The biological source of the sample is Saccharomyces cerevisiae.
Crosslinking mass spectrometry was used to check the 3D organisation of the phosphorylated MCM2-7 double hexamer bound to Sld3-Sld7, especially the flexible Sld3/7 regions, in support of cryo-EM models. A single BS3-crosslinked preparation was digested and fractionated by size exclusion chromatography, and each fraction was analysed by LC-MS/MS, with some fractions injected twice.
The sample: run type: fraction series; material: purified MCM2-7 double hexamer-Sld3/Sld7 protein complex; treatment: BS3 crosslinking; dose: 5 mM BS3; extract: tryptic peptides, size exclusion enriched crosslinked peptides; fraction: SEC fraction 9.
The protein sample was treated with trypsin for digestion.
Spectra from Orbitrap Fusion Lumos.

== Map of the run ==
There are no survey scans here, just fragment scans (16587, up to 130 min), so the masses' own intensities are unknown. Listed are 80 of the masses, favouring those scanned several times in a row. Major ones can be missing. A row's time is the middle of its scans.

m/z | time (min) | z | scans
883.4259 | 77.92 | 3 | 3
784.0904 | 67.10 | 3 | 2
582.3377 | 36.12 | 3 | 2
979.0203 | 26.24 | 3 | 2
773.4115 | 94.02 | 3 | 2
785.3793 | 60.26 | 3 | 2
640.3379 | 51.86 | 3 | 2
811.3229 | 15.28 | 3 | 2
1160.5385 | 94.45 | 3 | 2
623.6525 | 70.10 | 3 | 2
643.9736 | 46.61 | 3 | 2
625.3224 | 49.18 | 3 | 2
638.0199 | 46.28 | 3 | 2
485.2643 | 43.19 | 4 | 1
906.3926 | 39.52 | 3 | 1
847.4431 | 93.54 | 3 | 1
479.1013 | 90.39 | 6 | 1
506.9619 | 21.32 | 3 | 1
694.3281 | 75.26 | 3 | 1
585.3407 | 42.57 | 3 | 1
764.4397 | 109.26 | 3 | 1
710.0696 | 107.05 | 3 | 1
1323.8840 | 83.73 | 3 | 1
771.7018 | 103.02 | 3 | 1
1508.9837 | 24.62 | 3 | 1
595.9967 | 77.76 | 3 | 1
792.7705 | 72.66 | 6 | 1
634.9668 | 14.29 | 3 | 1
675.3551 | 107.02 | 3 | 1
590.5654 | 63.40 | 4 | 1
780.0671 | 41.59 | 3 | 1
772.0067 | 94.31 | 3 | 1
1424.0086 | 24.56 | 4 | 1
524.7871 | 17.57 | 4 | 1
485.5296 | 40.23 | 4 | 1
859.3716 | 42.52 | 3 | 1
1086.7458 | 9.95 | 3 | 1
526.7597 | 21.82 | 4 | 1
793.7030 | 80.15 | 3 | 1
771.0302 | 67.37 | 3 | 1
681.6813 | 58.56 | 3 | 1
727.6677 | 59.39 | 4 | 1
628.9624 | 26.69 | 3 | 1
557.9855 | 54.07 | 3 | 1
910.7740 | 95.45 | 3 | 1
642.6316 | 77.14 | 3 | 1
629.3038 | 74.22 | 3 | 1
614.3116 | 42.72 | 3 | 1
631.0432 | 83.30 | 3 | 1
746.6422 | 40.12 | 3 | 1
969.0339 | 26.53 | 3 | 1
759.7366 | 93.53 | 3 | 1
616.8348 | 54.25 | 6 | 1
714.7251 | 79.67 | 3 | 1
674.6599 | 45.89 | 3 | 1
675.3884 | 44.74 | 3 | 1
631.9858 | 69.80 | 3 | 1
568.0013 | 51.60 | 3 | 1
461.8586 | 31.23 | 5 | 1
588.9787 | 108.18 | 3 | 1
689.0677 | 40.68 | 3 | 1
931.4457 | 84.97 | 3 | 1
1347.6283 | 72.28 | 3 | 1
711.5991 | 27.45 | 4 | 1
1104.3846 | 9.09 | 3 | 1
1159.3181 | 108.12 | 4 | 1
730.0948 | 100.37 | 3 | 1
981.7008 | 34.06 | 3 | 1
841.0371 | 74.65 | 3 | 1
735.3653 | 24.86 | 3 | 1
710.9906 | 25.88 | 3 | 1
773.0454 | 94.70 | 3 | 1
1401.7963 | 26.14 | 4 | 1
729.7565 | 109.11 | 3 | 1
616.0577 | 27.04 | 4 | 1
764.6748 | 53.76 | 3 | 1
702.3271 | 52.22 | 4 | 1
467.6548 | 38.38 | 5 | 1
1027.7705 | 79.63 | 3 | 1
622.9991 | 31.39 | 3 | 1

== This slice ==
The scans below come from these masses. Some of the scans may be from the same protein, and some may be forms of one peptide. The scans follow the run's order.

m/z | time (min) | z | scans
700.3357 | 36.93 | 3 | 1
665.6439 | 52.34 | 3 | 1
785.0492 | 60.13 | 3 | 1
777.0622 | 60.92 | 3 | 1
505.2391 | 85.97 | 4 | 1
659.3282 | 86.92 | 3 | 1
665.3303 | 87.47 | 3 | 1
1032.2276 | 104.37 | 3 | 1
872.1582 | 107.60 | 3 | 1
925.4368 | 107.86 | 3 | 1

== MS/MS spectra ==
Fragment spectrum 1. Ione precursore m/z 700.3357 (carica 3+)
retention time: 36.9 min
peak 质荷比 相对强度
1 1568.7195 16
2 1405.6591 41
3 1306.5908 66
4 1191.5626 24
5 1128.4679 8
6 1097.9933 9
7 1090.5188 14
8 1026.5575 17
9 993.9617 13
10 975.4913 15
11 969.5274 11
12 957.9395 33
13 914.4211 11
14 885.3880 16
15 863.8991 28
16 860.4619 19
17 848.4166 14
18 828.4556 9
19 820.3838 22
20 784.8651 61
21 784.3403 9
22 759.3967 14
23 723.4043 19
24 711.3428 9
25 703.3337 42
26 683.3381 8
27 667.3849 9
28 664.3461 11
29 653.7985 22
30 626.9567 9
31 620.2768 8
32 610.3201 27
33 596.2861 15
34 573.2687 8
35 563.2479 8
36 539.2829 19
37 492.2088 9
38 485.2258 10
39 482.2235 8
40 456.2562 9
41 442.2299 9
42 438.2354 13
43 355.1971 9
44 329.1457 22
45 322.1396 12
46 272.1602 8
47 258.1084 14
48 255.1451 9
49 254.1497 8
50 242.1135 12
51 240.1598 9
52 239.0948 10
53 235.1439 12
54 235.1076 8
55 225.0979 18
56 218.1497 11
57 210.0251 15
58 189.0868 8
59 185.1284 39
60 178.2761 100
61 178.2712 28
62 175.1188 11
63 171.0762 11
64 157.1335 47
Peaks accounted for: 218.1497: y2 +AK, 438.2354: y4 +GY, 539.2829: y5 +T, 610.3201: y6 +A, 723.4043: y7 +I, 860.4619: y8 +H, 975.4913: y9 +D, 1090.5188: y10 +D, 1191.5626: y11 +T, 596.2861: y11^2, 1306.5908: y12 +D, 653.7985: y12^2, 1405.6591: y13 +V, 703.3337: y13^2, 1568.7195: y14 +Y, 784.8651: y14^2, 820.3838: y15^2 +A, 863.8991: y16^2 +S, 914.4211: y17^2 +T, 957.9395: y18^2 +S, 185.1284: b2 +LA, 272.1602: b3 +S, 254.1497: b3-H2O, 355.1971: b4-H2O, 442.2299: b5-H2O, 157.1335: a2, 171.0762: int ST-H2O, 189.0868: int ST, 235.1076: int AY, 322.1396: int SAY
Peptide: LASTSAYVDTDDHIATGYAK (near certain)
Source protein: Cyclin-dependent kinase inhibitor FAR1 (FAR1, P21268)

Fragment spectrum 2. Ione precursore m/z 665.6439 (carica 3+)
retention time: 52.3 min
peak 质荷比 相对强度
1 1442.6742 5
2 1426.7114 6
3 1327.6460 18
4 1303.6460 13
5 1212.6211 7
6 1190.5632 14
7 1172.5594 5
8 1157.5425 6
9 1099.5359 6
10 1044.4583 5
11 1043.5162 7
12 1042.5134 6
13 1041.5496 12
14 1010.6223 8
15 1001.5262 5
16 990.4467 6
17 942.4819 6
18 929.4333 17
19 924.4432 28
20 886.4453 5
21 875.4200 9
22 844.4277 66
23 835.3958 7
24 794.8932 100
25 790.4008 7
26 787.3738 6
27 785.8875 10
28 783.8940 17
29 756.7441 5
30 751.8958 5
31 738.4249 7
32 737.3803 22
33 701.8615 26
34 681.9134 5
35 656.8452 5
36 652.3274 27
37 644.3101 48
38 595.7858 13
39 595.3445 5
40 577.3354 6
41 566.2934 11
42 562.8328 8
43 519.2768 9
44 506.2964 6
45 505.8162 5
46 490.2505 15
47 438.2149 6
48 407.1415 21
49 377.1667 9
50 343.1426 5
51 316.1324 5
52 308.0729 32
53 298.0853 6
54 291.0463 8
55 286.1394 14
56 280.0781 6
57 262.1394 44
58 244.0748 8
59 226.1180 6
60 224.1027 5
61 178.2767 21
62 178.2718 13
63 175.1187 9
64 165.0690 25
Peaks accounted for: 262.1394: y2 +DK, 377.1667: y3 +D, 490.2505: y4 +L, 875.4200: y7 +RND, 438.2149: y7^2, 990.4467: y8 +D, 1190.5632: y10 +SL, 595.7858: y10^2, 1303.6460: y11 +L, 652.3274: y11^2, 701.8615: y12^2 +V, 737.3803: y13^2 +A, 794.8932: y14^2 +D, 844.4277: y15^2 +V, 924.4432: y16^2 +C[+57.0215], 308.0729: b2 +M[+15.9949]C[+57.0215], 407.1415: b3 +V, 1172.5594: y10-H2O, 785.8875: y14-H2O^2, 244.0748: b2-CH4SO, 343.1426: b3-CH4SO, 280.0781: a2, 644.3101: precursor-CH4SO^3, 286.1394: int VDA
Peptide: M[+15.9949]C[+57.0215]VDAVLSLDRNDLDDK (near certain)
Source protein: T-complex protein 1 subunit eta (CCT7, P42943)

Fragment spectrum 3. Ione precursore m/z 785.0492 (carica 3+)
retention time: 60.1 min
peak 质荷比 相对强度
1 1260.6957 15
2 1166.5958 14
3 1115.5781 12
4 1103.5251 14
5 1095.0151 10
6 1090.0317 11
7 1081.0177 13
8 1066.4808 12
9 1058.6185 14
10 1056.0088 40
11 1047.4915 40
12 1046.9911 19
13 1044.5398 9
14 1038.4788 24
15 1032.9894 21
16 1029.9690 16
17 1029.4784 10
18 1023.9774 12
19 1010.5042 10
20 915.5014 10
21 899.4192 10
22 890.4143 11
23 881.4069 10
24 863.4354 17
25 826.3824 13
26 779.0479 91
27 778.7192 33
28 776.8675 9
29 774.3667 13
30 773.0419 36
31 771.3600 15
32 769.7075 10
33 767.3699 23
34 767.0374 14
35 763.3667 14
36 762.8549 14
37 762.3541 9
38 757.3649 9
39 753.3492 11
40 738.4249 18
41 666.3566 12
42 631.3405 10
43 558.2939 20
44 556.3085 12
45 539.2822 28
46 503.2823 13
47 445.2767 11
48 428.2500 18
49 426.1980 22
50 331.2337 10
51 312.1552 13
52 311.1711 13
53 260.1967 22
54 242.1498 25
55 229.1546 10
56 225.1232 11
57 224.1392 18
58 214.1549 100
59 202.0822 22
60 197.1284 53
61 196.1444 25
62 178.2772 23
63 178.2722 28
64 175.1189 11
Peaks accounted for: 260.1967: y2 +LK, 331.2337: y3 +A, 445.2767: y4 +N, 631.3405: y6 +GE, 915.5014: y8 +QR, 1044.5398: y9 +E, 1115.5781: y10 +A, 558.2939: y10^2, 771.3600: y14^2, 899.4192: y16^2 +QQ, 242.1498: b2 +QI, 556.3085: b5 +SNL, 890.4143: b16^2, 428.2500: y4-NH3, 762.3541: y14-H2O^2, 826.3824: y15-H2O^2, 224.1392: b2-H2O, 225.1232: b2-NH3, 311.1711: b3-H2O, 312.1552: b3-NH3, 426.1980: b4-NH3, 539.2822: b5-NH3, 666.3566: b6-H2O, 881.4069: b16-H2O^2, 1038.4788: b19-H2O^2, 1095.0151: b20-H2O^2, 214.1549: a2, 779.0479: precursor-H2O^3, 202.0822: int SN, 762.8549: y14-H2O^2 13C
Peptide: QISNLQQSISDAEQRGENALK + an aluminium ion in place of three protons (+23.958 Da) (site open) (very likely)

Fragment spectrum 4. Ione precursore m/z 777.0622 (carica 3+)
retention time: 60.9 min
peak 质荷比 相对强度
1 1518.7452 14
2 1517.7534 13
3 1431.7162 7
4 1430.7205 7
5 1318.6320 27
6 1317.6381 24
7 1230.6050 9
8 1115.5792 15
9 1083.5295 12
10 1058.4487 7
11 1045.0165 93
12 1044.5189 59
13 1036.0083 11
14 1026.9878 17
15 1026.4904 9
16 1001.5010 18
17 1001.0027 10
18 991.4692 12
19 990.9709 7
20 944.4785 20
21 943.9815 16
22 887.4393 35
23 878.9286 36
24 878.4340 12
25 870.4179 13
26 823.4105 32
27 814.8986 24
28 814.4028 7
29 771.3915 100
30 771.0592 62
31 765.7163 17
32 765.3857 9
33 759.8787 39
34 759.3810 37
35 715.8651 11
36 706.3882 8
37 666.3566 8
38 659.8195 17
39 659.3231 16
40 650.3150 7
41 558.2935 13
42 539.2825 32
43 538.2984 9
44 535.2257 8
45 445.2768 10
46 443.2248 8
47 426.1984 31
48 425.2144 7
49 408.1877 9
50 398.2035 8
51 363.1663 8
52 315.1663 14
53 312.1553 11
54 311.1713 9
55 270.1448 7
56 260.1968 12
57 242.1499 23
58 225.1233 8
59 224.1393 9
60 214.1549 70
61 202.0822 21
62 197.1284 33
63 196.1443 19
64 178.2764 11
Compared with scan 3, this peptide measures about 23.96 Da lighter. Shared peaks include that scan's b2, y2, y4, y10 and y10^2. Shifted by that mass, divided by the ion's charge: that scan's b16^2 to 878.4340, y14^2 to 759.3810, y16^2 to 887.4393.
Peaks accounted for: 260.1968: y2 +LK, 445.2768: y4 +NA, 1115.5792: y10, 558.2935: y10^2, 1230.6050: y11 +D, 1317.6381: y12 +S, 659.3231: y12^2, 1430.7205: y13 +I, 715.8651: y13^2, 1517.7534: y14 +S, 759.3810: y14^2, 823.4105: y15^2 +Q, 887.4393: y16^2 +Q, 943.9815: y17^2 +L, 1001.0027: y18^2 +N, 1044.5189: y19^2 +S, 242.1499: b2 +QI, 443.2248: b4 +SN, 878.4340: b16^2, 650.3150: y12-H2O^2, 814.4028: y15-H2O^2, 814.8986: y15-NH3^2, 878.9286: y16-NH3^2, 1036.0083: y19-NH3^2, 224.1393: b2-H2O, 225.1233: b2-NH3, 311.1713: b3-H2O, 312.1553: b3-NH3, 425.2144: b4-H2O, 426.1984: b4-NH3, 538.2984: b5-H2O, 539.2825: b5-NH3, 666.3566: b6-H2O, 990.9709: b18-H2O^2, 991.4692: b18-NH3^2, 1026.4904: b19-H2O^2, 1026.9878: b19-NH3^2, 1083.5295: b20-NH3^2, 214.1549: a2, 771.0592: precursor-H2O^3, 771.3915: precursor-NH3^3, 202.0822: int SN, 315.1663: int ISN, 659.8195: y12^2 13C, 759.8787: y14^2 13C, 944.4785: y17^2 13C, 1001.5010: y18^2 13C, 1045.0165: y19^2 13C, 1318.6320: y12 13C, 1431.7162: y13 13C, 1518.7452: y14 13C
Peptide: QISNLQQSISDAEQRGENALK (near certain)

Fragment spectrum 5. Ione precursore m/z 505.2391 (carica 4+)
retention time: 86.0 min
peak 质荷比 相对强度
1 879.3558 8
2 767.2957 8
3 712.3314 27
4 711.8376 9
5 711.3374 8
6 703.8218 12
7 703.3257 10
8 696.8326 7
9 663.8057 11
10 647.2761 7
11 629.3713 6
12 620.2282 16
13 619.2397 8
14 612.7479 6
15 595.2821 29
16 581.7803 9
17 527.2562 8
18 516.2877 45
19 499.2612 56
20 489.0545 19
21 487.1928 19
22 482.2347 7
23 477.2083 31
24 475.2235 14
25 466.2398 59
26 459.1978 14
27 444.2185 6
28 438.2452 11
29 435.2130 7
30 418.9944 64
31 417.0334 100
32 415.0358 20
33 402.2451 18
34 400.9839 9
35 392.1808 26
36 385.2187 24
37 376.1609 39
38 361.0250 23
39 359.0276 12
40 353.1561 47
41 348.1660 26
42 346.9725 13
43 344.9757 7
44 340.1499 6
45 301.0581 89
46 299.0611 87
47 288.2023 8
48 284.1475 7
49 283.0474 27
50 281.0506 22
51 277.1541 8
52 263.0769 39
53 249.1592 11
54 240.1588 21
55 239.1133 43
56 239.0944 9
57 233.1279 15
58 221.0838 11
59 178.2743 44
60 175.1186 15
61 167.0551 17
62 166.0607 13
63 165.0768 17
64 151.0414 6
Peaks accounted for: 175.1186: y1 +R, 288.2023: y2 +L, 402.2451: y3 +N, 516.2877: y4 +N, 629.3713: y5 +I, 663.8057: y10^2, 712.3314: y11^2 +P, 239.1133: b2 +TH, 353.1561: b3 +N, 466.2398: b4 +L, 595.2821: b5 +E, 385.2187: y3-NH3, 499.2612: y4-NH3, 703.3257: y11-H2O^2, 703.8218: y11-NH3^2, 612.7479: b10-H2O^2, 438.2452: a4
Peptide: THNLEPYFESFINNLR with an aluminium ion in place of three protons (+23.958 Da); the site is not settled (very likely)

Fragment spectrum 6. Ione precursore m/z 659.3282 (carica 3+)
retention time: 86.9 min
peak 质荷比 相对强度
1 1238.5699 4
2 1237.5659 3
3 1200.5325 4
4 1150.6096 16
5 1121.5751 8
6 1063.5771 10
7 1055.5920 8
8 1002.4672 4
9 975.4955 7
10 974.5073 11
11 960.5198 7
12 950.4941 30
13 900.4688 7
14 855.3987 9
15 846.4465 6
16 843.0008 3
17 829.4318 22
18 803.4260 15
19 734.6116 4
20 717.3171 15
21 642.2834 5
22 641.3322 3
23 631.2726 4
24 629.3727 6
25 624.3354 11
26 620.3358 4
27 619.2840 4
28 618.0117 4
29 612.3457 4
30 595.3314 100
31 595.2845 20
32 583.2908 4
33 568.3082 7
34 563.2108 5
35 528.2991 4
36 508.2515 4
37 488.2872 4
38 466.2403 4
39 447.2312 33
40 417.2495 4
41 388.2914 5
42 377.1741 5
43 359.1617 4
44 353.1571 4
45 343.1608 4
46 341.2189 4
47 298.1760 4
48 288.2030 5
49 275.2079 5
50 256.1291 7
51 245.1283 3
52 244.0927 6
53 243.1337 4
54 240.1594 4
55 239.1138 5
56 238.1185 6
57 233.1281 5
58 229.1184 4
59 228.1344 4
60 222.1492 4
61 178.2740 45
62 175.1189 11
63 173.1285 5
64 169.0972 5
Relative to scan 5, the neutral mass is about 41.96 Da lighter. The peaks in common include that scan's b2, b3, b4, b5, y1, y2 and y5.
Peaks accounted for: 175.1189: y1 +R, 288.2030: y2 +L, 629.3727: y5 +INN, 974.5073: y8 +E[-18.0106]SF, 1121.5751: y9 +F, 239.1138: b2 +TH, 353.1571: b3 +N, 466.2403: b4 +L, 595.2845: b5 +E, 855.3987: b7 +PY, 1002.4672: b8 +F, 1200.5325: b10 +E[-18.0106]S, 612.3457: y5-NH3, 846.4465: y7-NH3
Peptide: THNLEPYFE[-18.0106]SFINNLR (likely); or THNLEPYFES[-18.0106]FINNLR (long shot)
The site of the modification is ambiguous.

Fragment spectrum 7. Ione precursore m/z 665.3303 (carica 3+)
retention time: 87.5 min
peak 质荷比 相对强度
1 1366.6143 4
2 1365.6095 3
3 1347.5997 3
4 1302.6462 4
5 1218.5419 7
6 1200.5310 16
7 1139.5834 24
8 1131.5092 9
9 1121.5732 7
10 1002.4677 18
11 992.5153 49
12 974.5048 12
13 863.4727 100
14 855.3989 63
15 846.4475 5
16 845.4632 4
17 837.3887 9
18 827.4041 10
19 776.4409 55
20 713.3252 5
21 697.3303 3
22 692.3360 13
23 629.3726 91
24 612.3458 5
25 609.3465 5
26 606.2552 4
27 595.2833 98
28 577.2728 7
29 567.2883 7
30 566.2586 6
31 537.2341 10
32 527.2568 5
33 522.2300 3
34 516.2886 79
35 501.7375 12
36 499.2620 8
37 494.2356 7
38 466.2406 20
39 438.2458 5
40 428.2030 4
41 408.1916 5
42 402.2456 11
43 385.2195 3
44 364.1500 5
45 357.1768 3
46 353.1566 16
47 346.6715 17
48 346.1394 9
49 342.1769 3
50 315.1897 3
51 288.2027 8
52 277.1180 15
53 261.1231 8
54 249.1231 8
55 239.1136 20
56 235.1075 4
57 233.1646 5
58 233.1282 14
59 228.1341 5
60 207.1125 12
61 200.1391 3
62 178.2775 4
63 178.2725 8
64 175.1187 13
Relative to scan 5, this peptide measures about 23.96 Da lighter. Shared peaks include that scan's b3, b4, b5, y1, y2, y3, y4 and y5.
Peaks accounted for: 175.1187: y1 +R, 288.2027: y2 +L, 402.2456: y3 +N, 516.2886: y4 +N, 629.3726: y5 +I, 315.1897: y5^2, 776.4409: y6 +F, 863.4727: y7 +S, 992.5153: y8 +E, 1139.5834: y9 +F, 1302.6462: y10 +Y, 239.1136: b2 +TH, 353.1566: b3 +N, 466.2406: b4 +L, 595.2833: b5 +E, 692.3360: b6 +P, 346.6715: b6^2, 855.3989: b7 +Y, 428.2030: b7^2, 1002.4677: b8 +F, 501.7375: b8^2, 1131.5092: b9 +E, 566.2586: b9^2, 1218.5419: b10 +S, 1365.6095: b11 +F, 385.2195: y3-NH3, 499.2620: y4-NH3, 612.3458: y5-NH3, 845.4632: y7-H2O, 846.4475: y7-NH3, 974.5048: y8-H2O, 1121.5732: y9-H2O, 577.2728: b5-H2O, 837.3887: b7-H2O, 1200.5310: b10-H2O, 1347.5997: b11-H2O, 438.2458: a4, 567.2883: a5, 827.4041: a7, 200.1391: int NL-CO, 207.1125: int SF-CO, 228.1341: int NL, 233.1282: int PY-CO, 235.1075: int SF, 249.1231: int FE-CO, 261.1231: int PY, 277.1180: int FE, 342.1769: int INN, 346.1394: int FES-H2O, 357.1768: int NLE, 364.1500: int FES, 408.1916: int PYF, 494.2356: int HNLE, 537.2341: int EPYF, 1366.6143: b11 13C
Peptide: THNLEPYFESFINNLR (near certain)

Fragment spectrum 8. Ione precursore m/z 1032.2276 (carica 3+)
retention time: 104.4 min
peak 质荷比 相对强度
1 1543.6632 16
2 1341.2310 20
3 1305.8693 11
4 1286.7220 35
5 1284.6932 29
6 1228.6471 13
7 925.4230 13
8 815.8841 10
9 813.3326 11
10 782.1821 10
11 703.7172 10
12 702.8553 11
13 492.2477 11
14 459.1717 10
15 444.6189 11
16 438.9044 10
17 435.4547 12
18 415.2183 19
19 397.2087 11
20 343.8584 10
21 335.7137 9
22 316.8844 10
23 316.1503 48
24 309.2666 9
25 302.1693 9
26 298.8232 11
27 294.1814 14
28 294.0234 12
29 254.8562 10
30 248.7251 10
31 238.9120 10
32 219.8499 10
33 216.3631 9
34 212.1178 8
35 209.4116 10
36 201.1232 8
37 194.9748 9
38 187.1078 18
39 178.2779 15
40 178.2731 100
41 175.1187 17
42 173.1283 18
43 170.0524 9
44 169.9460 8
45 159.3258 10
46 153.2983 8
Peaks accounted for: none made
Peptide: unassigned

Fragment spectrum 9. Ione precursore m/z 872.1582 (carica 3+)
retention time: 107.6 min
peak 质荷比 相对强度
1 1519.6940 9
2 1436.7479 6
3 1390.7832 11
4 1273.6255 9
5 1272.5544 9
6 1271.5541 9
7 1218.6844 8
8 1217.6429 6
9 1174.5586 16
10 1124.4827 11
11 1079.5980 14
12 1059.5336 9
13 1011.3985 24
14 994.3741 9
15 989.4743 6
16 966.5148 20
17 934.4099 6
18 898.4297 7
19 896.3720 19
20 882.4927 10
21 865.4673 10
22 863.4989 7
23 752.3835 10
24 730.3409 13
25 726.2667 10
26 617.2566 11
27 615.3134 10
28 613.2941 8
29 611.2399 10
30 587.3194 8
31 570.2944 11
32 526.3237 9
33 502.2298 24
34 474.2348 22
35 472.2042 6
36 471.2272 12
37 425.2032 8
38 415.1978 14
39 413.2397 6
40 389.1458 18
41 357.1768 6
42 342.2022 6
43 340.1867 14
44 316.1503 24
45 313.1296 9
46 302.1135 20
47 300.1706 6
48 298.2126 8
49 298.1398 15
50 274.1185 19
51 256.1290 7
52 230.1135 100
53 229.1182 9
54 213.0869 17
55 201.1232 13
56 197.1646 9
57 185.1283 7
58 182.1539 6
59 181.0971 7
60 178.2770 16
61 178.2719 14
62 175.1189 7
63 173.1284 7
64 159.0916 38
Peaks accounted for: 425.2032: y3 +YDK, 752.3835: y6 +VEV, 865.4673: y7 +I, 966.5148: y8 +T, 1079.5980: y9 +I, 1390.7832: y12 +PTL, 185.1283: b2 +IA, 298.2126: b3 +L, 526.3237: b5 +LD, 882.4927: b8 +IQD
Peptide: IALLDIQDITQPTLITIVEVYDK (very likely)
Source protein: Elongator complex protein 1 (IKI3, Q06706)

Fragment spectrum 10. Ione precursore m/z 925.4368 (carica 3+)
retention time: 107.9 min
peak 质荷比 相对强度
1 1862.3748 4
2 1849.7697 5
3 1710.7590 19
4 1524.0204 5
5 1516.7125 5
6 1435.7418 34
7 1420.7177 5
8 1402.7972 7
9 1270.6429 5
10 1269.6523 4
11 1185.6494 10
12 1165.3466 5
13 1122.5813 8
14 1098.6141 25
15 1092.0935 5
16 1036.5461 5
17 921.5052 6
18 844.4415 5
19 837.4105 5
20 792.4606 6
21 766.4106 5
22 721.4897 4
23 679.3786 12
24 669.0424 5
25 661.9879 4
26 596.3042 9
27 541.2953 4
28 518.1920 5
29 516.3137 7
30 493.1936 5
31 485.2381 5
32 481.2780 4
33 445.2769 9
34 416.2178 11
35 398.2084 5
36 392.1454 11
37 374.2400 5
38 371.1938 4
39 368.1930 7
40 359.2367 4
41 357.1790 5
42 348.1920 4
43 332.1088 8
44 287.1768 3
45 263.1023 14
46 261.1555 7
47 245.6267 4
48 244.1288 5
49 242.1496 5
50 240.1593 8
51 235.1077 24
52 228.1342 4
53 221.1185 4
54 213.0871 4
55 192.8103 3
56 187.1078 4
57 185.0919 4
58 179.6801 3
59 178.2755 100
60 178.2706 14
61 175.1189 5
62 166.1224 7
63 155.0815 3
Peaks accounted for: 261.1555: y2 +NK, 374.2400: y3 +I, 445.2769: y4 +A, 516.3137: y5 +A, 679.3786: y6 +Y, 792.4606: y7 +I, 921.5052: y8 +E, 1122.5813: y10 +SN, 1269.6523: y11 +F, 1516.7125: y13 +C[+57.0215]S, 263.1023: b2 +DF, 392.1454: b3 +E, 493.1936: b4 +T, 244.1288: y2-NH3, 235.1077: a2, 348.1920: int IYA, 357.1790: int NEI, 368.1930: int PGNV, 481.2780: int PGNVL, 596.3042: int PGNVLD
Peptide: DFETPGNVLDVAC[+57.0215]SFSNEIYAAINK (near certain)
Source protein: Elongator complex protein 1 (IKI3, Q06706)

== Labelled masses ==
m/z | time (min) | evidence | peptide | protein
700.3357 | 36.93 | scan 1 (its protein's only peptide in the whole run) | LASTSAYVDTDDHIATGYAK | FAR1 (rests on one peptide)
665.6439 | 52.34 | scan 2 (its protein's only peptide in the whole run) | M[+15.9949]C[+57.0215]VDAVLSLDRNDLDDK | CCT7 (rests on one peptide)
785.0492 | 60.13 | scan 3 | QISNLQQSISDAEQRGENALK plus an aluminium ion in place of three protons (+23.958 Da), site not determined | -
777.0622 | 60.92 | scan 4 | QISNLQQSISDAEQRGENALK | -
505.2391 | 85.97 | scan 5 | THNLEPYFESFINNLR, carrying an aluminium ion in place of three protons (+23.958 Da) at an undetermined site | -
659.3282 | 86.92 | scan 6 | THNLEPYFE[-18.0106]SFINNLR (site uncertain) | -
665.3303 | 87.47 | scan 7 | THNLEPYFESFINNLR | -
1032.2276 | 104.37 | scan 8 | no label | -
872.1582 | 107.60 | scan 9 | IALLDIQDITQPTLITIVEVYDK | IKI3
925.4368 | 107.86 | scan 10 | DFETPGNVLDVAC[+57.0215]SFSNEIYAAINK | IKI3

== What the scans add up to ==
- Scans 9 and 10: 2 peptides of Elongator complex protein 1 (IKI3, Q06706). These scans cover residues 468-492 and 553-575 of its 1349 residues.